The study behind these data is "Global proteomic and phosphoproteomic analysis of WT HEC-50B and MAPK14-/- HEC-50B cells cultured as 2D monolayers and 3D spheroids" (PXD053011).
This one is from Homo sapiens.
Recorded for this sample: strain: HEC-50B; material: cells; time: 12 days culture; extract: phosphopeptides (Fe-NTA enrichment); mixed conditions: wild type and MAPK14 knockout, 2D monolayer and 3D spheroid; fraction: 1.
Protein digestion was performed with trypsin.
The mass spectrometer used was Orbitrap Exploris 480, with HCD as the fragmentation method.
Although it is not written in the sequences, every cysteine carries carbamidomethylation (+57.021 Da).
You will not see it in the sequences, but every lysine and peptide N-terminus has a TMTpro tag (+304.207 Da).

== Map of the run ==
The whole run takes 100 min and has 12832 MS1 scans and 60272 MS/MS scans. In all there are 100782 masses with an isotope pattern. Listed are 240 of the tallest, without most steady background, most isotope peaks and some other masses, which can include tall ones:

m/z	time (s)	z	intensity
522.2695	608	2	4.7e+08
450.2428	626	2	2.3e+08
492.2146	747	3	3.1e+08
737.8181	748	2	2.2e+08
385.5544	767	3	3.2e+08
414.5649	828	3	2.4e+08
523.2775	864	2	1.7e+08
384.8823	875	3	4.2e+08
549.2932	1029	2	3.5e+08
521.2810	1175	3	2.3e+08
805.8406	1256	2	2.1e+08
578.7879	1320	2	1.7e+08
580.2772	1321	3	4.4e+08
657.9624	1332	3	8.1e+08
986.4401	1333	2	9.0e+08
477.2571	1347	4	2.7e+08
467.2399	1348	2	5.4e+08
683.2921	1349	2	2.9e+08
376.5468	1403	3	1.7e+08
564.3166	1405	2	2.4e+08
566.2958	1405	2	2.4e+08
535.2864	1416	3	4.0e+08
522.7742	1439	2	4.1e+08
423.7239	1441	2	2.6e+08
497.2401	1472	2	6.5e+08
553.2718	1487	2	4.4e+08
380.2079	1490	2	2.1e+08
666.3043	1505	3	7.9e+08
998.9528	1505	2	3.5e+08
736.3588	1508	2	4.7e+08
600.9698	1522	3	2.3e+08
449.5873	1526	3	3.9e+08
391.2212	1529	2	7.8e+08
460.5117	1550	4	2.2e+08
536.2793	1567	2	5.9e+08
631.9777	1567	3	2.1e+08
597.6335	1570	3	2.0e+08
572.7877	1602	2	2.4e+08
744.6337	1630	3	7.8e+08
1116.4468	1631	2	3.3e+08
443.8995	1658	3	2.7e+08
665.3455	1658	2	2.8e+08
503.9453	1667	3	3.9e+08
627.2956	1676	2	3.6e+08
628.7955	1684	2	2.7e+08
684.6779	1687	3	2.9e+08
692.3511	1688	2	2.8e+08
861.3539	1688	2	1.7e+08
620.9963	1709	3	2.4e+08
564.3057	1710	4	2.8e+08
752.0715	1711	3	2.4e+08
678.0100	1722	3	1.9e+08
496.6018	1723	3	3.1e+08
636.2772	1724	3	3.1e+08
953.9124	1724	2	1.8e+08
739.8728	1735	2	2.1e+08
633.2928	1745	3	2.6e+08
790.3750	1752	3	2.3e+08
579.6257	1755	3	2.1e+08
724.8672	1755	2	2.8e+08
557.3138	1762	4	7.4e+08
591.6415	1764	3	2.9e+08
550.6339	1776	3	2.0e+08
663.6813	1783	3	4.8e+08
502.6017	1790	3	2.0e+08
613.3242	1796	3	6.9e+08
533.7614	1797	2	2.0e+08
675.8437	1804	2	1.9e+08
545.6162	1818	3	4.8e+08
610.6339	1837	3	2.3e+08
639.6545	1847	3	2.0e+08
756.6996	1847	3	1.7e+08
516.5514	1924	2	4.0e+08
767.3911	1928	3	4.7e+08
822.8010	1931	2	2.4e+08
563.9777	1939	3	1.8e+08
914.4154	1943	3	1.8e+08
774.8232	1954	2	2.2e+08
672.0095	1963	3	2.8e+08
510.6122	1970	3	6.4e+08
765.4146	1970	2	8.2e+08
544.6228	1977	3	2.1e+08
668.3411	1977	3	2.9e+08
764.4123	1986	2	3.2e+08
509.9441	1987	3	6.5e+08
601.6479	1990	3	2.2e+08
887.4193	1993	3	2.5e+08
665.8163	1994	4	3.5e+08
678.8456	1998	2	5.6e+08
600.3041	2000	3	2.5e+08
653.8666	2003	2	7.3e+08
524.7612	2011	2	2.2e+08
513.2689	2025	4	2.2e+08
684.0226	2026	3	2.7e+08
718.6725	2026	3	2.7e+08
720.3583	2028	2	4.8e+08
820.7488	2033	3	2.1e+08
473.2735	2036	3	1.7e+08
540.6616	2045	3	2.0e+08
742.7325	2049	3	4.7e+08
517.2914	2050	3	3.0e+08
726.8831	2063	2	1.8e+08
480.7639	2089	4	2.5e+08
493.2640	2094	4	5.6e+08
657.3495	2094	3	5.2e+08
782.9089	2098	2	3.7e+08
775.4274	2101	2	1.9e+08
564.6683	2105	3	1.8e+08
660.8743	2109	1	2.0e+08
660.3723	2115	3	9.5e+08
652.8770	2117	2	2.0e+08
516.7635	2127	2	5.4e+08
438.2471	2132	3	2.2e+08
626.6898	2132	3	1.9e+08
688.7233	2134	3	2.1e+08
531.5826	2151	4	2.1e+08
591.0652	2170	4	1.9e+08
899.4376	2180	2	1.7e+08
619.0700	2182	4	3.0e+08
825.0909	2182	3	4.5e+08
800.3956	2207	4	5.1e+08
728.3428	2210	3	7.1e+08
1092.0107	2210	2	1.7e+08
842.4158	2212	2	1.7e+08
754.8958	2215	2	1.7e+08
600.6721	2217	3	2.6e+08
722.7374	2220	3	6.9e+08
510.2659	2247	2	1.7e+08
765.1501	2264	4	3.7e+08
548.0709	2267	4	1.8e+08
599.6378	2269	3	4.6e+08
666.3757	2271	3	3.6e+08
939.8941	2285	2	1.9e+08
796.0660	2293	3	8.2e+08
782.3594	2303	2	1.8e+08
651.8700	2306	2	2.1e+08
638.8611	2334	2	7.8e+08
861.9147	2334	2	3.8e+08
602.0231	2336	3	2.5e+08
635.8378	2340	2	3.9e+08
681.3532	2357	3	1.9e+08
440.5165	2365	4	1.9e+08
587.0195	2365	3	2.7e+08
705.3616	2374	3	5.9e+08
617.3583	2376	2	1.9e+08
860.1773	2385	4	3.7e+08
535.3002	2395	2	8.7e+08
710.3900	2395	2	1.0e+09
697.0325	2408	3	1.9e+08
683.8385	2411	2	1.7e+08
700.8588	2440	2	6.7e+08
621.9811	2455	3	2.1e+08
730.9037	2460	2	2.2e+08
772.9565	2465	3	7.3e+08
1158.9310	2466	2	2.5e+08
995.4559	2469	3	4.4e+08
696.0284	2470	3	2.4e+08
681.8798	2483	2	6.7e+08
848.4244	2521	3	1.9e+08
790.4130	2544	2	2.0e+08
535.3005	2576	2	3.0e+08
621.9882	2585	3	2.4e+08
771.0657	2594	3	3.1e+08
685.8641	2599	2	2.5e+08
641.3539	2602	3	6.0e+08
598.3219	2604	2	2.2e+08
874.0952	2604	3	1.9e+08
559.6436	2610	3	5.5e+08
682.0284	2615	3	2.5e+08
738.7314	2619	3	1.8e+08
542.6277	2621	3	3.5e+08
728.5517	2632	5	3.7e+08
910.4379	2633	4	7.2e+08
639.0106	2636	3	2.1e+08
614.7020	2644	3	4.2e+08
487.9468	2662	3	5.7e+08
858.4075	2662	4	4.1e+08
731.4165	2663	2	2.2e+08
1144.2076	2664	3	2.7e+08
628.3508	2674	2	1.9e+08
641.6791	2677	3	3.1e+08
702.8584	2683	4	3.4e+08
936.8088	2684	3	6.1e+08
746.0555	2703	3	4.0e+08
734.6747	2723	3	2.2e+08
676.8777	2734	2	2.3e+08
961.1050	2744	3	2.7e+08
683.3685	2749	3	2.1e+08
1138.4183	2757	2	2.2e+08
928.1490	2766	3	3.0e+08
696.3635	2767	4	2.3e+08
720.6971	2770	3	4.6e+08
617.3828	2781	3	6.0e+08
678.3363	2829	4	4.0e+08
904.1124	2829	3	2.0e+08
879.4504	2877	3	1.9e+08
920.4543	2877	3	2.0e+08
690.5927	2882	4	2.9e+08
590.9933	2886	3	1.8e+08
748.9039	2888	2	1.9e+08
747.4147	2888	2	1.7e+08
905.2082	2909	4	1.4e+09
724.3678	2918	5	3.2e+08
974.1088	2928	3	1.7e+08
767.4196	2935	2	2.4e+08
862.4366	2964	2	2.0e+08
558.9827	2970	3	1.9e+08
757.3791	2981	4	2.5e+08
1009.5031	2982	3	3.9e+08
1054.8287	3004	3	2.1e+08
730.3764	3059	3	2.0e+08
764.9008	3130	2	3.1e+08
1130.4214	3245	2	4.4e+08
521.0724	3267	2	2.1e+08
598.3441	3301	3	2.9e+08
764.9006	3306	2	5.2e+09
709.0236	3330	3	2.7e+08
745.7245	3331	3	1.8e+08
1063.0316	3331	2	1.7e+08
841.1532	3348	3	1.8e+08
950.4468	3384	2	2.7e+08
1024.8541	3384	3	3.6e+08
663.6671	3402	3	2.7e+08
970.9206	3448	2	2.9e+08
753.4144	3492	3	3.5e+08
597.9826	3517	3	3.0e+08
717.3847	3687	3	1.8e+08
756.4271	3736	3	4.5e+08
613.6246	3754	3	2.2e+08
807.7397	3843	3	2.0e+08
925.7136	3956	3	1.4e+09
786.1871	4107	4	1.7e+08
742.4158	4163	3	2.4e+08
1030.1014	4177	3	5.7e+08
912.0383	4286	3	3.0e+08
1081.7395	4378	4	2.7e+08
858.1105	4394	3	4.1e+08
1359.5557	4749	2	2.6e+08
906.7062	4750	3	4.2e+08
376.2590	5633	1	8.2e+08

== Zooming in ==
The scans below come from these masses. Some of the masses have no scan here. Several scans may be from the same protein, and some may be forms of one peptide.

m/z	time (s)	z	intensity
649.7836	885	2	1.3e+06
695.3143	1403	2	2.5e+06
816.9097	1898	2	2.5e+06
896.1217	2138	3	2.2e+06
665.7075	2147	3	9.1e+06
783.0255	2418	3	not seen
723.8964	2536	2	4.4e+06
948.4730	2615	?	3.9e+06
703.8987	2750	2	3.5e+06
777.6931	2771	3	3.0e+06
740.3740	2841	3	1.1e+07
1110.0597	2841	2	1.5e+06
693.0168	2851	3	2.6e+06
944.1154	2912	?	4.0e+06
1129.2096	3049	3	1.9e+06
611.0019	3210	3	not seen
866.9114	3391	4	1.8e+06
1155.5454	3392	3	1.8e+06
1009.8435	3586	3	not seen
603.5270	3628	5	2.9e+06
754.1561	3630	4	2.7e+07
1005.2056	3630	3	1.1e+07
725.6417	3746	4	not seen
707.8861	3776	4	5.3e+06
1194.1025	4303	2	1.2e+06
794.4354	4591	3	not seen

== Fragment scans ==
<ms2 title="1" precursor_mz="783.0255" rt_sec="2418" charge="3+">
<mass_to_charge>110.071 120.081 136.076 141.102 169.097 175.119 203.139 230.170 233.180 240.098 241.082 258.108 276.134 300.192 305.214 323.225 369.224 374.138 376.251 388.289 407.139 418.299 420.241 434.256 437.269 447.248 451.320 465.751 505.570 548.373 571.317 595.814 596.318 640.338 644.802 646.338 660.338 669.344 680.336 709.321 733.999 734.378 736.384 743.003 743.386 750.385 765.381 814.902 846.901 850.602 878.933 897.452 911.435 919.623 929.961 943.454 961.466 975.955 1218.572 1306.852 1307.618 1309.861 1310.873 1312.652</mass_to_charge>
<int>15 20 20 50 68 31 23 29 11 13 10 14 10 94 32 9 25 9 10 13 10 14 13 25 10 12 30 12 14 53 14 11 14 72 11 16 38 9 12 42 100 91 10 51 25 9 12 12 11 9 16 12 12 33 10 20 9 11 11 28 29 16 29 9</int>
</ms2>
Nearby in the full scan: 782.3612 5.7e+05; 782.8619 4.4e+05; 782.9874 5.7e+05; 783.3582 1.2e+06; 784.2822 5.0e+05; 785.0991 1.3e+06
Assigned peaks: 203.139 -> y2, 300.192 -> y3, 434.256 -> b1, 571.317 -> b2, 644.802 -> b8++, 709.321 -> b9++, 640.338 -> b3-H3PO4, 447.248 -> b5-H3PO4++, 595.814 -> b8-H3PO4++, 660.338 -> b9-H3PO4++, 846.901 -> b12-H3PO4++, 374.138 -> internal-EPM(+15.99), 680.336 -> internal-PRPAEE, 110.071 -> immonium H, 305.214 -> tag ion, 596.318 -> b8-H3PO4++ isotope
Assignment: EHS(+79.97)PRPAEEPM(+15.99)EQEPAL, 99%

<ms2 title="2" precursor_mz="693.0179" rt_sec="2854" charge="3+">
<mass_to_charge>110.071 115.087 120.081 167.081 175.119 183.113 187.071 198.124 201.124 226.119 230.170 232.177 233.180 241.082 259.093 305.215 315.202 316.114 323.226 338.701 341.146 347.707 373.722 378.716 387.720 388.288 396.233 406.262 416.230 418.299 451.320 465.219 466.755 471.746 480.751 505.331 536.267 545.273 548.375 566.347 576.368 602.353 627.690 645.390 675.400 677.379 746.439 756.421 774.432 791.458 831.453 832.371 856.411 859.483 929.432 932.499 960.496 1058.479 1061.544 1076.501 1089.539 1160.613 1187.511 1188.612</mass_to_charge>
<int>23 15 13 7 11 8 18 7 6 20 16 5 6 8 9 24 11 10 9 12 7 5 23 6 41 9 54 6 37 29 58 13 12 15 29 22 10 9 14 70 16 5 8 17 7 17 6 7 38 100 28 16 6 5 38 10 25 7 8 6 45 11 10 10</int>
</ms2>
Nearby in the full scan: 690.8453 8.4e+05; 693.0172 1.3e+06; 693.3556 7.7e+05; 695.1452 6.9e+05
Assigned peaks: 451.320 -> y1, 566.347 -> y2, 347.707 -> y3++, 791.458 -> y4, 396.233 -> y4++, 418.299 -> b1, 505.331 -> b2, 576.368 -> b3, 929.432 -> b6, 1058.479 -> b7, 1187.511 -> b8, 677.379 -> y3-NH3, 338.701 -> y3-H2O++, 387.720 -> y4-NH3++, 645.390 -> b4-H3PO4, 774.432 -> b5-H3PO4, 831.453 -> b6-H3PO4, 960.496 -> b7-H3PO4, 1089.539 -> b8-H3PO4, 1188.612 -> b9-H3PO4, 548.375 -> a3, 187.071 -> internal-EG, 198.124 -> internal-PQ-CO, 226.119 -> internal-PQ, 241.082 -> internal-EE-H2O, 259.093 -> internal-EE, 316.114 -> internal-EGE, 341.146 -> internal-PQD, 305.215 -> tag ion
Assignment: LSAS(+79.97)EGEEVPQDK, 99%

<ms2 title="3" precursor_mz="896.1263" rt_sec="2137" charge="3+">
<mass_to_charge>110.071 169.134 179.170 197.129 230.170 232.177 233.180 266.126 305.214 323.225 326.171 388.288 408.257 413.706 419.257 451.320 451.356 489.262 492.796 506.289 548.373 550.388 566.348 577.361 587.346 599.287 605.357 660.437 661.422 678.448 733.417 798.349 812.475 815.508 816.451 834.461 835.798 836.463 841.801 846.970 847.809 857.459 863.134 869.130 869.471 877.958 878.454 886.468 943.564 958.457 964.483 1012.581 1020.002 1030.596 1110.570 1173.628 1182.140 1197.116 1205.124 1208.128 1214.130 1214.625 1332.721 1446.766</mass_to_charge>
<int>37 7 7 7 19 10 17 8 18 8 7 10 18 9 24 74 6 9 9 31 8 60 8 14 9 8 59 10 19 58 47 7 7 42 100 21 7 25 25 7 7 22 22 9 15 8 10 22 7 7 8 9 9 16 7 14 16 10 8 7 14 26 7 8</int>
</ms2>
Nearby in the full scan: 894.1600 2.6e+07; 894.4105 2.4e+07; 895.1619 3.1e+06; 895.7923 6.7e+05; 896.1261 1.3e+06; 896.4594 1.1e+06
Assigned peaks: 451.320 -> y1, 550.388 -> y2, 678.448 -> y3, 815.508 -> y4, 408.257 -> y4++, 943.564 -> y5, 1030.596 -> y6, 1332.721 -> y9, 1446.766 -> y10, 886.468 -> y13++, 419.257 -> b1, 506.289 -> b2, 605.357 -> b3, 733.417 -> b4, 660.437 -> y3-H2O, 661.422 -> y3-NH3, 877.958 -> y13-NH3++, 489.262 -> b2-NH3, 587.346 -> b3-H2O, 816.451 -> b5-H3PO4, 1012.581 -> b7-H3PO4, 577.361 -> a3, 863.134 -> precursor-H3PO4+++, 169.134 -> internal-PV-CO, 197.129 -> internal-PV, 266.126 -> internal-QH, 326.171 -> internal-PVE, 110.071 -> immonium H, 305.214 -> tag ion, 878.454 -> y13-NH3++ isotope
Assignment: NSVQT(+79.97)PVENSTNSQHQVK selected as M+1, 98%

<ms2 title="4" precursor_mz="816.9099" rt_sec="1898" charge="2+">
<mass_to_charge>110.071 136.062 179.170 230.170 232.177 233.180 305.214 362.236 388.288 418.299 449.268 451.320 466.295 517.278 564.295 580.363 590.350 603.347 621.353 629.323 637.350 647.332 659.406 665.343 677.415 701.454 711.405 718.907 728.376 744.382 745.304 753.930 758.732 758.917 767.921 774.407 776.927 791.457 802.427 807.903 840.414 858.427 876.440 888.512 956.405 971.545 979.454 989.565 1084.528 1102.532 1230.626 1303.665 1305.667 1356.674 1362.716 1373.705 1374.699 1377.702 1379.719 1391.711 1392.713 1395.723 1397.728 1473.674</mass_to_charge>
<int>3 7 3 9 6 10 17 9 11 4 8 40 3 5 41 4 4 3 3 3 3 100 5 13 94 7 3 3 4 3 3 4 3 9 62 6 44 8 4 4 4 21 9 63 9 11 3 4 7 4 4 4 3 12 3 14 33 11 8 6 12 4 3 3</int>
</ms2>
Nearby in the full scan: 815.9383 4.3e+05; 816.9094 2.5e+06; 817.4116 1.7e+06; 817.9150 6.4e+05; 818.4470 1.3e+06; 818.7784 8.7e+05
Assigned peaks: 451.320 -> y1, 580.363 -> y2, 677.415 -> y3, 791.457 -> y4, 888.512 -> y5, 362.236 -> b1, 449.268 -> b2, 564.295 -> b3, 745.304 -> b4, 956.405 -> b6, 659.406 -> y3-H2O, 971.545 -> y6-H3PO4, 647.332 -> b4-H3PO4, 744.382 -> b5-H3PO4, 858.427 -> b6-H3PO4, 1084.528 -> b8-H3PO4, 767.921 -> precursor-H3PO4++, 807.903 -> precursor-H2O++, 305.214 -> tag ion
Assignment: GSDT(+79.97)PNPEK, 99%

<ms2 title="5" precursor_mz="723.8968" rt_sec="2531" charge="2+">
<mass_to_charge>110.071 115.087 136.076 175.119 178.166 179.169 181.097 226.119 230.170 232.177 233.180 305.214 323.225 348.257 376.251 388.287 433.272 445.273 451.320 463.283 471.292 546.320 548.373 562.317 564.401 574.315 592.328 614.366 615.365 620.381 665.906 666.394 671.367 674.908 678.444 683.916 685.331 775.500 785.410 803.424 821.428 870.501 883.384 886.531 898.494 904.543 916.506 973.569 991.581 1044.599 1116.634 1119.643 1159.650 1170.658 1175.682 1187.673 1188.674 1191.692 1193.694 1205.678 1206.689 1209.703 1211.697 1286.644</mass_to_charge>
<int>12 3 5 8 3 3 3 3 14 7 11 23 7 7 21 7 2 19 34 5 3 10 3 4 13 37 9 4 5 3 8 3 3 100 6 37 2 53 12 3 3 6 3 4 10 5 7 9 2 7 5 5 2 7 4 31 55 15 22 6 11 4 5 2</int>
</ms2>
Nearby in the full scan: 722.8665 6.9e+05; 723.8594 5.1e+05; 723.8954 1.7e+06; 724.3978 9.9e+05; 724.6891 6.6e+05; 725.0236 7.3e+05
Assigned peaks: 451.320 -> y1, 564.401 -> y2, 678.444 -> y3, 775.500 -> y4, 904.543 -> y5, 376.251 -> b1, 883.384 -> b5, 886.531 -> y5-H2O, 973.569 -> y6-H3PO4, 445.273 -> b2-H3PO4, 574.315 -> b3-H3PO4, 671.367 -> b4-H3PO4, 785.410 -> b5-H3PO4, 898.494 -> b6-H3PO4, 348.257 -> a1, 674.908 -> precursor-H3PO4++, 305.214 -> tag ion
Assignment: AS(+79.97)EPNLK, 99%

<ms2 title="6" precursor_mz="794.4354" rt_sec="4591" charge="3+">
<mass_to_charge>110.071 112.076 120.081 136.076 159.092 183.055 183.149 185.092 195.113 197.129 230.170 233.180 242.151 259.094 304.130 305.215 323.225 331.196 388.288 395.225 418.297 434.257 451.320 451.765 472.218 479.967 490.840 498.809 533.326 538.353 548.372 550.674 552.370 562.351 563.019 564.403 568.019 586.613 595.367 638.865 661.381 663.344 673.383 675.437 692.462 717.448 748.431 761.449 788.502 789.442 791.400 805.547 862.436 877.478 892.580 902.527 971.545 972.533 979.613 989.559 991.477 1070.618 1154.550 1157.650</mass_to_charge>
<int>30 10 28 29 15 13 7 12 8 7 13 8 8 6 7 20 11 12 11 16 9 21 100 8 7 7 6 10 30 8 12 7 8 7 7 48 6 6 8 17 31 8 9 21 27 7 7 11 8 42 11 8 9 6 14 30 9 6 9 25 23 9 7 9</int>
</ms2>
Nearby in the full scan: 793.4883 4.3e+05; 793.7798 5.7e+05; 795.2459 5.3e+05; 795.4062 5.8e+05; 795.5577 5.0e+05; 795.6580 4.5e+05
Assigned peaks: 451.320 -> y1, 564.403 -> y2, 692.462 -> y3, 805.547 -> y4, 892.580 -> y5, 979.613 -> y6, 434.257 -> b1, 533.326 -> b2, 661.381 -> b3, 789.442 -> b4, 902.527 -> b5, 989.559 -> b6, 675.437 -> y3-NH3, 971.545 -> b6-H2O, 972.533 -> b6-NH3, 1070.618 -> b7-H2O, 1157.650 -> b8-H3PO4, 761.449 -> a4, 242.151 -> internal-QL, 120.081 -> immonium F, 305.215 -> tag ion
Assignment: EVQQLSVS(+79.97)FSSLQIK, 90%; alternatively EVQQLSVSFS(+79.97)SLQIK, 5%
The peaks do not settle the modification site.

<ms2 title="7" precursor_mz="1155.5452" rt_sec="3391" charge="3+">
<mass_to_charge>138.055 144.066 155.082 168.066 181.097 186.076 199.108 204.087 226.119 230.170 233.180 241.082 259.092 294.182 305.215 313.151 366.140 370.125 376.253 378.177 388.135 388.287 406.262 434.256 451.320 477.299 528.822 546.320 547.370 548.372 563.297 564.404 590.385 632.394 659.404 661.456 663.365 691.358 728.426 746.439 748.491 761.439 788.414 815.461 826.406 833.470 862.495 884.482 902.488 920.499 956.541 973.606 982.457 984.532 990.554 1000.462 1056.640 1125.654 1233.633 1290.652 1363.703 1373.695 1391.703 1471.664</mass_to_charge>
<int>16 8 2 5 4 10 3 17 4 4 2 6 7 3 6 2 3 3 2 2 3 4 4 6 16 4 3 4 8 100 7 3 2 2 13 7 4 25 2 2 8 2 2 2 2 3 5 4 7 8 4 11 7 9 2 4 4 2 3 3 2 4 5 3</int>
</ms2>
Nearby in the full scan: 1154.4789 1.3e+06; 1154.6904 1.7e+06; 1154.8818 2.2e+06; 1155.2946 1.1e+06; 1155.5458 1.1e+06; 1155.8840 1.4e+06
Assigned peaks: 451.320 -> y1, 548.372 -> y2, 661.456 -> y3, 748.491 -> y4, 973.606 -> y6, 406.262 -> b1, 477.299 -> b2, 1056.640 -> y7-H3PO4, 528.822 -> y7-H3PO4++, 546.320 -> b3-H3PO4, 659.404 -> b4-H3PO4, 746.439 -> b5-H3PO4, 826.406 -> b5-H2O, 833.470 -> b6-H3PO4, 920.499 -> b7-H3PO4, 1000.462 -> b7-H2O, 1233.633 -> b10-H3PO4, 1290.652 -> b11-H3PO4, 1391.703 -> b12-H3PO4, 1471.664 -> b12-H2O, 181.097 -> internal-TP-H2O, 199.108 -> internal-TP, 226.119 -> internal-PQ, 313.151 -> internal-PQS, 305.215 -> tag ion
Assignment: TAS(+79.97)ISSSPSEGTPTVGSYGCT(+79.97)PQSLPK, 90%

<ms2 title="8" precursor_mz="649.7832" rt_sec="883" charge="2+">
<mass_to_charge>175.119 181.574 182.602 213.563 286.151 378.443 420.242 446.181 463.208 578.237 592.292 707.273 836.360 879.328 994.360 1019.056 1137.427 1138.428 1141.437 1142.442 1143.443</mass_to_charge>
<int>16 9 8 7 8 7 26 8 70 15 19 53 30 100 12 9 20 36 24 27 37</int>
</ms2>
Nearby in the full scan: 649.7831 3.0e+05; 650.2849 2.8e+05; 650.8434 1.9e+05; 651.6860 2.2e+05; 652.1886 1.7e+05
Assigned peaks: 175.119 -> y1, 463.208 -> y3, 578.237 -> y4, 707.273 -> y5, 879.328 -> y7, 420.242 -> b1, 592.292 -> b3, 836.360 -> b5, 286.151 -> y2-NH3, 446.181 -> y3-NH3
Assignment: N(+0.98)GDEDCQR, 99%

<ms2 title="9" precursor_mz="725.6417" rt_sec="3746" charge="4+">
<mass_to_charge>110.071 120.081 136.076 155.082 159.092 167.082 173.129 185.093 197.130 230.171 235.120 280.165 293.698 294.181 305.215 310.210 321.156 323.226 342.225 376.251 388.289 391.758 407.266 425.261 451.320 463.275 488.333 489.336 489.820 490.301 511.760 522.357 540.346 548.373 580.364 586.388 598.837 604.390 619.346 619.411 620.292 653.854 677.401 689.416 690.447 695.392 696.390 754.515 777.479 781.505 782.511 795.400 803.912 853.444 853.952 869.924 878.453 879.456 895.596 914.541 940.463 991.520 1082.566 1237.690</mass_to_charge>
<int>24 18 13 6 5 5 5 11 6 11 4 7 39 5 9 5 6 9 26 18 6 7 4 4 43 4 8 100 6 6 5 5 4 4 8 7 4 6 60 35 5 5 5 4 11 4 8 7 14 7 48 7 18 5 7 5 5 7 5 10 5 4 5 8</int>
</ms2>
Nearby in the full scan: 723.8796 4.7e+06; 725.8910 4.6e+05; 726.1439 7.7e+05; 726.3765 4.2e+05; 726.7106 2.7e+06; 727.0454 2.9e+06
Assigned peaks: 451.320 -> y1, 522.357 -> y2, 619.411 -> y3, 310.210 -> y3++, 690.447 -> y4, 777.479 -> y5, 914.541 -> y6, 1237.690 -> y9, 619.346 -> y9++, 376.251 -> b1, 489.336 -> b2, 586.388 -> b3, 782.511 -> b5, 895.596 -> b6, 653.854 -> y10-H3PO4++, 754.515 -> a5, 197.130 -> internal-PV, 294.181 -> internal-PPV, 407.266 -> internal-LPPV, 110.071 -> immonium H, 305.215 -> tag ion
Assignment: ALPPVLTTVNGQS(+79.97)PPEHSAPAK, 55%; alternatively ALPPVLT(+79.97)TVNGQSPPEHSAPAK, 35%; alternatively ALPPVLTT(+79.97)VNGQSPPEHSAPAK, 10%
The peaks do not settle the modification site.

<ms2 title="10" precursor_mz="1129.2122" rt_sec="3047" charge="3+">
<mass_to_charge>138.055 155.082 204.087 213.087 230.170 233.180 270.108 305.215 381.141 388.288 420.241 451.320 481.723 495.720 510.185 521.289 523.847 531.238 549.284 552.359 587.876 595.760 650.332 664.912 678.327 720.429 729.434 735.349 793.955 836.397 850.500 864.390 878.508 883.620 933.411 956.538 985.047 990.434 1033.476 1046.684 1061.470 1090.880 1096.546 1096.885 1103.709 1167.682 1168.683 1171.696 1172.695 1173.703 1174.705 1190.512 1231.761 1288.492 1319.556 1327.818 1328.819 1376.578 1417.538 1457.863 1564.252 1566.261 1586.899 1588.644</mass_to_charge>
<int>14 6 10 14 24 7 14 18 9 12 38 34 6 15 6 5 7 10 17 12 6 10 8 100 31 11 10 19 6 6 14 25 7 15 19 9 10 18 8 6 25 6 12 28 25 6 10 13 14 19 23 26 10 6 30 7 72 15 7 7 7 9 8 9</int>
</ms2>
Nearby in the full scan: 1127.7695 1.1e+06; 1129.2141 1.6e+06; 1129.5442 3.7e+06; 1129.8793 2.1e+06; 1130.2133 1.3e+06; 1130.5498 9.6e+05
Assigned peaks: 451.320 -> y1, 883.620 -> y2, 1046.684 -> y3, 523.847 -> y3++, 1103.709 -> y4, 552.359 -> y4++, 587.876 -> y5++, 1231.761 -> y6, 1328.819 -> y7, 664.912 -> y7++, 1457.863 -> y8, 729.434 -> y8++, 1586.899 -> y9, 793.955 -> y9++, 850.500 -> y10++, 956.538 -> y12++, 985.047 -> y13++, 420.241 -> b1, 549.284 -> b2, 678.327 -> b3, 735.349 -> b4, 864.390 -> b5, 1288.492 -> b9, 1417.538 -> b10, 720.429 -> y8-H2O++, 933.411 -> b6-H3PO4, 990.434 -> b7-H3PO4, 1061.470 -> b8-H3PO4, 1190.512 -> b9-H3PO4, 1319.556 -> b10-H3PO4, 1376.578 -> b11-H3PO4, 1588.644 -> b13-H3PO4, 521.289 -> a2, 650.332 -> a3, 836.397 -> a5, 1096.546 -> precursor-H3PO4+++, 155.082 -> internal-GP, 213.087 -> internal-PD, 270.108 -> internal-GPD, 878.508 -> internal-PGAGYK, 305.215 -> tag ion, 1096.885 -> precursor-H3PO4+++ isotope
Assignment: DEEGES(+79.97)GAEEGPDLEEPGAGYKK, 99%

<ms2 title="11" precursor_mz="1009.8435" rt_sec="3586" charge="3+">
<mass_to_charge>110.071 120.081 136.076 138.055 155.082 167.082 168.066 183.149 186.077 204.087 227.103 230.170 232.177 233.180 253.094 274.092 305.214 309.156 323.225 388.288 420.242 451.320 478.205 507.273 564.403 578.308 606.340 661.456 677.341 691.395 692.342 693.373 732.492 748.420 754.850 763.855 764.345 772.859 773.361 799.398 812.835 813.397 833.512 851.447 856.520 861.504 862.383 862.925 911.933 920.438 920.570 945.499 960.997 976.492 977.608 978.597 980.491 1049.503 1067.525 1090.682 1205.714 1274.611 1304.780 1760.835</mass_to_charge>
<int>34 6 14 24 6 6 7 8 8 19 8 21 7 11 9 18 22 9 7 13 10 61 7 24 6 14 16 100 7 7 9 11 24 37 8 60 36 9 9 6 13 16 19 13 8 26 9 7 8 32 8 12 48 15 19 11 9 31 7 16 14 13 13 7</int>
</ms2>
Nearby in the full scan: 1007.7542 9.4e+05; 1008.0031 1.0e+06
Assigned peaks: 451.320 -> y1, 564.403 -> y2, 661.456 -> y3, 732.492 -> y4, 920.570 -> y6, 977.608 -> y7, 1090.682 -> y8, 1205.714 -> y9, 1304.780 -> y10, 507.273 -> b2, 606.340 -> b3, 693.373 -> b4, 851.447 -> b6, 980.491 -> b7, 812.835 -> b12++, 862.383 -> b13++, 1049.503 -> b8-H3PO4, 1274.611 -> b10-H3PO4, 763.855 -> b12-H3PO4++, 813.397 -> b13-H3PO4++, 862.925 -> b14-H3PO4++, 920.438 -> b15-H3PO4++, 253.094 -> internal-HD, 478.205 -> internal-PQHD, 110.071 -> immonium H, 305.214 -> tag ion
Assignment: SDVSASES(+79.97)PQHDVVDLGSTAPLK, 99%

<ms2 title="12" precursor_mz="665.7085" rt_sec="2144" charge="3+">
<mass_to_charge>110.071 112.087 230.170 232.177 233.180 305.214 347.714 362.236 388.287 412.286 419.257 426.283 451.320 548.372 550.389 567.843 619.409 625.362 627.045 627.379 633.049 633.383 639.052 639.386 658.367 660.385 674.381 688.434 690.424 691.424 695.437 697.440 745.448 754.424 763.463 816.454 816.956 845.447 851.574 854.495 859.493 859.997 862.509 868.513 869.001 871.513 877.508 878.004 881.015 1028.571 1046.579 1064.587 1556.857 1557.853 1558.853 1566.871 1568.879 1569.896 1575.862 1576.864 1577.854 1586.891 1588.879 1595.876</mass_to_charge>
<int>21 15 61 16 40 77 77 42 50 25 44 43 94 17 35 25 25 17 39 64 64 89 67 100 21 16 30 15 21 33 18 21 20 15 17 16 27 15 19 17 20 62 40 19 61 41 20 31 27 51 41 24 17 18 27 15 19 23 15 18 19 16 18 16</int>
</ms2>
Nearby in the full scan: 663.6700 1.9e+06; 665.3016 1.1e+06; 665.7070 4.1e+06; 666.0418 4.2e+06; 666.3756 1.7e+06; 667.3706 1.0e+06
Assigned peaks: 451.320 -> y1, 550.389 -> y2, 1576.864 -> y9, 419.257 -> b1, 426.283 -> b2++, 567.843 -> b5++, 619.409 -> y3-H3PO4, 763.463 -> y5-H3PO4, 1046.579 -> y8-H3PO4, 1558.853 -> y9-H2O, 674.381 -> b8-H3PO4++, 633.049 -> precursor-H3PO4+++, 305.214 -> tag ion, 633.383 -> precursor-H3PO4+++ isotope
Assignment: NKPGEGSS(+79.97)VK, 90%; alternatively NKPGEGS(+79.97)SVK, 10%
The peaks do not settle the modification site.

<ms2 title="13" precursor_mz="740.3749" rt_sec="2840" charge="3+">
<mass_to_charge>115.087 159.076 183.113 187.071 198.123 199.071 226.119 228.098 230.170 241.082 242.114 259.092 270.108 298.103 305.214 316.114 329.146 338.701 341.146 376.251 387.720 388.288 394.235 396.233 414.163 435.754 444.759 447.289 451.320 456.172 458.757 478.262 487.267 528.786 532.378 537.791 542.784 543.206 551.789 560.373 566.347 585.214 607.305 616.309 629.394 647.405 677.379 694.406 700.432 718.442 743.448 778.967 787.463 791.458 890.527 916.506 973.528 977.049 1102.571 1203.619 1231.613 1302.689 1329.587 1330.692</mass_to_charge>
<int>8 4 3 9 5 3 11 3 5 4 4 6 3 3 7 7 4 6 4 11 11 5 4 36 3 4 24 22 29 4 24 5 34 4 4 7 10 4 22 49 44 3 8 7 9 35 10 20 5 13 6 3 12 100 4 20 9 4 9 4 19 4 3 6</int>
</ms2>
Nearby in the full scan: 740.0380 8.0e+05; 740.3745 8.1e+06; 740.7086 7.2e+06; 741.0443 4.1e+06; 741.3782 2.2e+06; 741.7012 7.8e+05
Against scan 2, the neutral mass is about 142.07 Da heavier. The peaks in common include that scan's y1, y2, y4 and y4++. Shifted by that mass: that scan's b1 to 560.373 (b3 here), b2 to 647.405 (b4 here), b3 to 718.442 (b5 here), b8 to 1329.587 (b10 here).
Assigned peaks: 451.320 -> y1, 566.347 -> y2, 694.406 -> y3, 791.458 -> y4, 396.233 -> y4++, 890.527 -> y5, 376.251 -> b1, 447.289 -> b2, 560.373 -> b3, 647.405 -> b4, 718.442 -> b5, 1329.587 -> b10, 677.379 -> y3-NH3, 338.701 -> y3-H2O++, 387.720 -> y4-NH3++, 629.394 -> b4-H2O, 700.432 -> b5-H2O, 787.463 -> b6-H3PO4, 916.506 -> b7-H3PO4, 973.528 -> b8-H3PO4, 1102.571 -> b9-H3PO4, 1231.613 -> b10-H3PO4, 1330.692 -> b11-H3PO4, 532.378 -> a3, 159.076 -> internal-SA, 187.071 -> internal-EG, 198.123 -> internal-PQ-CO, 226.119 -> internal-PQ, 241.082 -> internal-EE-H2O, 259.092 -> internal-EE, 298.103 -> internal-EGE-H2O, 316.114 -> internal-EGE, 341.146 -> internal-PQD, 305.214 -> tag ion
Assignment: AALSAS(+79.97)EGEEVPQDK, 99%

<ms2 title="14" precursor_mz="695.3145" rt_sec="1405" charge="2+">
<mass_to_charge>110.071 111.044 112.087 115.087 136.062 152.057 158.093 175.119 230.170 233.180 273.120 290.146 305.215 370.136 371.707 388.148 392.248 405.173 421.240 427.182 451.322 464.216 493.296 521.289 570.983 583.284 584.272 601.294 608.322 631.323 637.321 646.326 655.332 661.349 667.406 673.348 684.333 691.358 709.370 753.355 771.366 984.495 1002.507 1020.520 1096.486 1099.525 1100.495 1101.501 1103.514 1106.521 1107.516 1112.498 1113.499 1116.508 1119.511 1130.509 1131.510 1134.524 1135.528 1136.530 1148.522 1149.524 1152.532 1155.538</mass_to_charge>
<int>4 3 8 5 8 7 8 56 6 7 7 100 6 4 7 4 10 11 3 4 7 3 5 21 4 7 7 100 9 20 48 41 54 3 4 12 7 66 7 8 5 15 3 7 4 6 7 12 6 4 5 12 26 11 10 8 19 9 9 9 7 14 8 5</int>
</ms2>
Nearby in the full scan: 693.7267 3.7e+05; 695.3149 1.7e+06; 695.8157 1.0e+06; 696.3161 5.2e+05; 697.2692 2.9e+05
Assigned peaks: 175.119 -> y1, 290.146 -> y2, 405.173 -> y3, 601.294 -> y5, 392.248 -> b1, 521.289 -> b2, 608.322 -> b3, 158.093 -> y1-NH3, 273.120 -> y2-NH3, 388.148 -> y3-NH3, 583.284 -> y5-H2O, 584.272 -> y5-NH3, 684.333 -> y6-H3PO4, 771.366 -> y7-H3PO4, 691.358 -> b4-H3PO4, 1002.507 -> b7-H3PO4, 493.296 -> a2, 646.326 -> precursor-H3PO4++, 427.182 -> internal-PVDD, 112.087 -> immonium R-NH3, 305.215 -> tag ion
Assignment: SEST(+79.97)PVDDR, 99%

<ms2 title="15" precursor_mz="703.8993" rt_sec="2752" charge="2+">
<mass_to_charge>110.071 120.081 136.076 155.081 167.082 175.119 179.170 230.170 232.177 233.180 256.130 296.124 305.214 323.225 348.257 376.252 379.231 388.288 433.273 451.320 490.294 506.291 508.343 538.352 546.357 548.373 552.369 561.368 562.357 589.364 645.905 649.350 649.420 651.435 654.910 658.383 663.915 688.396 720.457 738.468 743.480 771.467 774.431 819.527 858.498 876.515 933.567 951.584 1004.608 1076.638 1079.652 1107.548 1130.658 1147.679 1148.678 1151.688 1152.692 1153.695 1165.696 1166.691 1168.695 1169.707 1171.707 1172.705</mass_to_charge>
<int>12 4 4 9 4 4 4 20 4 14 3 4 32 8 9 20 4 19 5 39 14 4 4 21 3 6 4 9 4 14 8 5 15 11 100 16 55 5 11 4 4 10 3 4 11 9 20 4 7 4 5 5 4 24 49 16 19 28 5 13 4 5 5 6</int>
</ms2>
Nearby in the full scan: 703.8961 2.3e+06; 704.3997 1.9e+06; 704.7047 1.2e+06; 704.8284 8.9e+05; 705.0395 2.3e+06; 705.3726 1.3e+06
Assigned peaks: 451.320 -> y1, 538.352 -> y2, 651.435 -> y3, 376.252 -> b1, 433.273 -> b2, 490.294 -> b3, 589.364 -> b4, 720.457 -> y4-H3PO4, 819.527 -> y5-H3PO4, 933.567 -> y7-H3PO4, 658.383 -> b5-H3PO4, 771.467 -> b6-H3PO4, 858.498 -> b7-H3PO4, 348.257 -> a1, 561.368 -> a4, 654.910 -> precursor-H3PO4++, 305.214 -> tag ion
Assignment: AGGVS(+79.97)LSK, 99%

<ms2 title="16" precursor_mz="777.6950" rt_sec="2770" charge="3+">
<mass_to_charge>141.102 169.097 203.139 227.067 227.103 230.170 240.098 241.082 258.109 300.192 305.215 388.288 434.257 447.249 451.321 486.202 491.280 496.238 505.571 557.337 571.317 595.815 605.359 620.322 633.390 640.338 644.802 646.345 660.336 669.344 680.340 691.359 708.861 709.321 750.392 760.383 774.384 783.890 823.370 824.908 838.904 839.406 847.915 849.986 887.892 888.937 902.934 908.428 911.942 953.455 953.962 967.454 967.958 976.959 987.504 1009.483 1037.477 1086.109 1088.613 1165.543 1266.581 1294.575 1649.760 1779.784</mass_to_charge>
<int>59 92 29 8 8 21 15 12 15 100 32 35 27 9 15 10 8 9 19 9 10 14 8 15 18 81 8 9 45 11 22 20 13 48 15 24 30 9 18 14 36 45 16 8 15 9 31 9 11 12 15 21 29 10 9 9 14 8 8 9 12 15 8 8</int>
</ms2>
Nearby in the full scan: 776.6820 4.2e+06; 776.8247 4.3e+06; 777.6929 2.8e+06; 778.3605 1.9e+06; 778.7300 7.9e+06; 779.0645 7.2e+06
Against scan 1, this peptide measures about 15.99 Da lighter. Recurring here: that scan's b1, b2, b8++, b9++, y2 and y3.
Assigned peaks: 203.139 -> y2, 300.192 -> y3, 434.257 -> b1, 571.317 -> b2, 496.238 -> b5++, 644.802 -> b8++, 709.321 -> b9++, 823.370 -> b11++, 887.892 -> b12++, 640.338 -> b3-H3PO4, 447.249 -> b5-H3PO4++, 595.815 -> b8-H3PO4++, 660.336 -> b9-H3PO4++, 708.861 -> b10-H3PO4++, 774.384 -> b11-H3PO4++, 838.904 -> b12-H3PO4++, 902.934 -> b13-H3PO4++, 967.454 -> b14-H3PO4++, 141.102 -> internal-PA-CO, 169.097 -> internal-PA, 227.103 -> internal-EP, 240.098 -> internal-EQ-H2O, 258.109 -> internal-EQ, 486.202 -> internal-PMEQ, 680.340 -> internal-PRPAEE, 305.215 -> tag ion, 839.406 -> b12-H3PO4++ isotope, 967.958 -> b14-H3PO4++ isotope
Assignment: EHS(+79.97)PRPAEEPMEQEPAL, 99%

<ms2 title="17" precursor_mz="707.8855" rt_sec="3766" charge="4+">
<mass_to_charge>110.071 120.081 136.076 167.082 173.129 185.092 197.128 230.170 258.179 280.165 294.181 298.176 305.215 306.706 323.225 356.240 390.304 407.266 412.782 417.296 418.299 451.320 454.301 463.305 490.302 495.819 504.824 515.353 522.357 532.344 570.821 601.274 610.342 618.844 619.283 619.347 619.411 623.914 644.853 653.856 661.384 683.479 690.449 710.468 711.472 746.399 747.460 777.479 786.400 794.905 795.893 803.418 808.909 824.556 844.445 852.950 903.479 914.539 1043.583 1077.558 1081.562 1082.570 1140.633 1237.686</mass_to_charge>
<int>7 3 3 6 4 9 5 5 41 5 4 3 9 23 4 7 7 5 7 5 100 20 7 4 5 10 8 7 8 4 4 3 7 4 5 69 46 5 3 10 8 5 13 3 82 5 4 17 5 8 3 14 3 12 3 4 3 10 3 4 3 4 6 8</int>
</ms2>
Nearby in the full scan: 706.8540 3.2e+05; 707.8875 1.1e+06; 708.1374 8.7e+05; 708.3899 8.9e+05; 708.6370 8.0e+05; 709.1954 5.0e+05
Assigned peaks: 451.320 -> y1, 522.357 -> y2, 619.411 -> y3, 690.449 -> y4, 777.479 -> y5, 914.539 -> y6, 1043.583 -> y7, 1140.633 -> y8, 570.821 -> y8++, 1237.686 -> y9, 619.347 -> y9++, 418.299 -> b1, 515.353 -> b2, 711.472 -> b4, 824.556 -> b5, 610.342 -> y9-H2O++, 653.856 -> y10-H3PO4++, 746.399 -> y12-H3PO4++, 803.418 -> y13-H3PO4++, 852.950 -> y14-H3PO4++, 903.479 -> y15-H3PO4++, 390.304 -> a1, 683.479 -> a4, 197.128 -> internal-PV, 294.181 -> internal-PPV, 407.266 -> internal-PPVL, 619.283 -> internal-PPEHSA, 110.071 -> immonium H, 305.215 -> tag ion
Assignment: LPPVLTTVNGQS(+79.97)PPEHSAPAK, 99%

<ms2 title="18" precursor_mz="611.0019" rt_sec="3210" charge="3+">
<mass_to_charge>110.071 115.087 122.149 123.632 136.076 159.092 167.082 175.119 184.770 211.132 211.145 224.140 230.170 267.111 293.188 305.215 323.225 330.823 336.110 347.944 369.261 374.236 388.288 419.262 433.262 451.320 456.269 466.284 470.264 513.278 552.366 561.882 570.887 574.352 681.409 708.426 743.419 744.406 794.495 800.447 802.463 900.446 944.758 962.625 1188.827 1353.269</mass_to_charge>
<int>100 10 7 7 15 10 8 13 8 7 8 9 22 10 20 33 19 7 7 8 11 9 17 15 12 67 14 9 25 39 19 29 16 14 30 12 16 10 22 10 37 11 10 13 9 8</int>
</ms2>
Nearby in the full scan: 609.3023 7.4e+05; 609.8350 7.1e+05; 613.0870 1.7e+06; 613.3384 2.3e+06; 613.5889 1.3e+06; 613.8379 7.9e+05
Assigned peaks: 451.320 -> y1, 552.366 -> y2, 681.409 -> y3, 794.495 -> y4, 466.284 -> y5++, 900.446 -> b5, 574.352 -> b3-H3PO4, 802.463 -> b5-H3PO4, 470.264 -> b6-H3PO4++, 267.111 -> internal-EH, 110.071 -> immonium H, 305.215 -> tag ion
Assignment: S(+79.97)LSVEHLETK, 70%; alternatively SLS(+79.97)VEHLETK, 25%
The peaks do not settle the modification site.

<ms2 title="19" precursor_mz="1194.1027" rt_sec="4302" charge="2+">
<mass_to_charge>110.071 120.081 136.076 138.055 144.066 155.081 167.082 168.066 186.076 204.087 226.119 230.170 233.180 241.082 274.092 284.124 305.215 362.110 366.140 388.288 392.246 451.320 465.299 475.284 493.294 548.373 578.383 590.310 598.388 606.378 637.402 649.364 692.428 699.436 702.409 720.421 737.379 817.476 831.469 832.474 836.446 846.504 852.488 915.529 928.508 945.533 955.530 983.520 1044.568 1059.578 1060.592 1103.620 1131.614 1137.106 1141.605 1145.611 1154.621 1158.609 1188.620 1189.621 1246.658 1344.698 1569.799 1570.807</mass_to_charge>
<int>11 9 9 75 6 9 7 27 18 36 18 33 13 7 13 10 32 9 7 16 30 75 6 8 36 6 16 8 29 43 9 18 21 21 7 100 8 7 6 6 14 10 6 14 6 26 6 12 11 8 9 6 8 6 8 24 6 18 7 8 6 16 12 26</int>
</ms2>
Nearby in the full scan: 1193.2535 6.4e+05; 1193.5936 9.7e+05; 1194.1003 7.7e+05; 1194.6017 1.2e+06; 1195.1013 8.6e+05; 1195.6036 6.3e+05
Assigned peaks: 451.320 -> y1, 598.388 -> y2, 699.436 -> y3, 846.504 -> y4, 392.246 -> b1, 493.294 -> b2, 606.378 -> b3, 720.421 -> b4, 817.476 -> b5, 945.533 -> b6, 1131.614 -> b7, 915.529 -> y5-H3PO4, 1044.568 -> y6-H3PO4, 1158.609 -> y7-H3PO4, 1344.698 -> y8-H3PO4, 1569.799 -> y10-H3PO4, 475.284 -> b2-H2O, 702.409 -> b4-H2O, 928.508 -> b6-NH3, 465.299 -> a2, 578.383 -> a3, 692.428 -> a4, 1103.620 -> a7, 226.119 -> internal-PQ, 120.081 -> immonium F, 305.215 -> tag ion
Assignment: STLNPQWNES(+79.97)FTFK, 99%

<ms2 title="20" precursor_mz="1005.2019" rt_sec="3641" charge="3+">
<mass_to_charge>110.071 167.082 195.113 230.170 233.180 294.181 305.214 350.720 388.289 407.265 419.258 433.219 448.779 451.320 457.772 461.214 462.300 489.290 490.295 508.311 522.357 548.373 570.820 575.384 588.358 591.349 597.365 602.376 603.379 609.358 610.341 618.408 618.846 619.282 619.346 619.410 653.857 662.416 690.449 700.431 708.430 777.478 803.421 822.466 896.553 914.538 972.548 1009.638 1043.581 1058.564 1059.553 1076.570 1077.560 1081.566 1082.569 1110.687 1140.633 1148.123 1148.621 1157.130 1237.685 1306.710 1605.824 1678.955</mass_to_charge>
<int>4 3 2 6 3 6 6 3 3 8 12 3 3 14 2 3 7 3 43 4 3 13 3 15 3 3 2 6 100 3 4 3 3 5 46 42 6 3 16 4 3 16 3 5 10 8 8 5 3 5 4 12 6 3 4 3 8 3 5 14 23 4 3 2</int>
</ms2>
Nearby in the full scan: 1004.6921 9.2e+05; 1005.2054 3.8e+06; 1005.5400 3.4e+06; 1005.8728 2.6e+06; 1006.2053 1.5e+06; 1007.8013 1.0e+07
Against scan 17, this peptide measures about 185.07 Da heavier. The peaks in common include scan 17's y4, y5, y6, y7, y8, y8++, y9 and y9++. Shifted by that mass: scan 17's b1 to 603.379 (b3 here), b2 to 700.431 (b4 here), b4 to 896.553 (b6 here), b5 to 1009.638 (b7 here).
Assigned peaks: 451.320 -> y1, 522.357 -> y2, 619.410 -> y3, 690.449 -> y4, 777.478 -> y5, 914.538 -> y6, 457.772 -> y6++, 1043.581 -> y7, 1140.633 -> y8, 570.820 -> y8++, 1237.685 -> y9, 619.346 -> y9++, 419.258 -> b1, 490.295 -> b2, 603.379 -> b3, 700.431 -> b4, 896.553 -> b6, 1009.638 -> b7, 1110.687 -> b8, 610.341 -> y9-H2O++, 1306.710 -> y10-H3PO4, 653.857 -> y10-H3PO4++, 1605.824 -> y13-H3PO4, 803.421 -> y13-H3PO4++, 1157.130 -> y20-H3PO4++, 1678.955 -> b14-H3PO4, 462.300 -> a2, 575.384 -> a3, 972.548 -> precursor-H3PO4+++, 195.113 -> internal-PP, 294.181 -> internal-PPV, 407.265 -> internal-LPPV, 461.214 -> internal-PPEH, 508.311 -> internal-PPVLT, 609.358 -> internal-PPVLTT, 619.282 -> internal-PPEHSA, 110.071 -> immonium H, 305.214 -> tag ion
Assignment: NALPPVLTTVNGQS(+79.97)PPEHSAPAK, 99%

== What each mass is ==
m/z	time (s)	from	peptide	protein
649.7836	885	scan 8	N(+0.98)GDEDCQR	LARP1
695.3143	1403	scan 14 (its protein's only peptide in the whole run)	SEST(+79.97)PVDDR	DDX20 (rests on one peptide)
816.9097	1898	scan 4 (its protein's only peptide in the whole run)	GSDT(+79.97)PNPEK	DDX20 (rests on one peptide)
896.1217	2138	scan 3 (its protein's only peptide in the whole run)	NSVQT(+79.97)PVENSTNSQHQVK selected as M+1	DDX20 (rests on one peptide)
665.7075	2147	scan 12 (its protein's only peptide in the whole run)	NKPGEGSS(+79.97)VK (site uncertain)	AKAP7 (rests on one peptide)
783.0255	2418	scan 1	EHS(+79.97)PRPAEEPM(+15.99)EQEPAL	HDAC5
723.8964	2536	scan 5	AS(+79.97)EPNLK	HDAC5 (or a close relative)
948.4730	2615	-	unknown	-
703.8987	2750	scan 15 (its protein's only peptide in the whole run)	AGGVS(+79.97)LSK	TPST1 (rests on one peptide)
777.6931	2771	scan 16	EHS(+79.97)PRPAEEPMEQEPAL	HDAC5
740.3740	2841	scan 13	AALSAS(+79.97)EGEEVPQDK	AIFM1
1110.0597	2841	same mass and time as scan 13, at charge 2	AALSAS(+79.97)EGEEVPQDK	AIFM1
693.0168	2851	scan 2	LSAS(+79.97)EGEEVPQDK	AIFM1
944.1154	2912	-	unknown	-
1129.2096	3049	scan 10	DEEGES(+79.97)GAEEGPDLEEPGAGYKK	HDAC5
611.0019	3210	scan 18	S(+79.97)LSVEHLETK (site uncertain)	PTPN3
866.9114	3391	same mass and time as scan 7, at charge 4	TAS(+79.97)ISSSPSEGTPTVGSYGCT(+79.97)PQSLPK	LARP1
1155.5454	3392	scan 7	TAS(+79.97)ISSSPSEGTPTVGSYGCT(+79.97)PQSLPK	LARP1
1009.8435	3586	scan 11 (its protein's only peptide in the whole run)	SDVSASES(+79.97)PQHDVVDLGSTAPLK	TMEM102 (rests on one peptide)
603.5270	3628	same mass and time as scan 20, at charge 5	NALPPVLTTVNGQS(+79.97)PPEHSAPAK	LARP1
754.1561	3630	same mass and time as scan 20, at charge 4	NALPPVLTTVNGQS(+79.97)PPEHSAPAK	LARP1
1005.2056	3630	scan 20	NALPPVLTTVNGQS(+79.97)PPEHSAPAK	LARP1
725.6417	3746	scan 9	ALPPVLTTVNGQS(+79.97)PPEHSAPAK (site uncertain)	LARP1
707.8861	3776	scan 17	LPPVLTTVNGQS(+79.97)PPEHSAPAK	LARP1
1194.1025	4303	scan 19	STLNPQWNES(+79.97)FTFK	PRKCA
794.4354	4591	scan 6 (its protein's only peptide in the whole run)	EVQQLSVS(+79.97)FSSLQIK (site uncertain)	HAVCR1 (rests on one peptide)

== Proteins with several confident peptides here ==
- Scans 1, 5, 10 and 16: 3 peptides of Histone deacetylase 5 (HDAC5, Q9UQL6). These scans cover residues 258-264, 606-628 and 1106-1122 of its 1122 residues. 1 of the peptides could also come from a close relative.
- Scans 2 and 13: 2 peptides of Apoptosis-inducing factor 1, mitochondrial (AIFM1, O95831). These scans cover residues 113-127 of its 613 residues.
- Scans 3, 4 and 14: 3 peptides of Probable ATP-dependent RNA helicase DDX20 (DDX20, Q9UHI6). These scans cover residues 548-565, 685-693 and 702-710 of its 824 residues.
- Scans 7, 8, 9, 17 and 20: 5 peptides of La-related protein 1 (LARP1, Q6PKG0). These scans cover residues 130-152, 233-240 and 845-871 of its 1096 residues.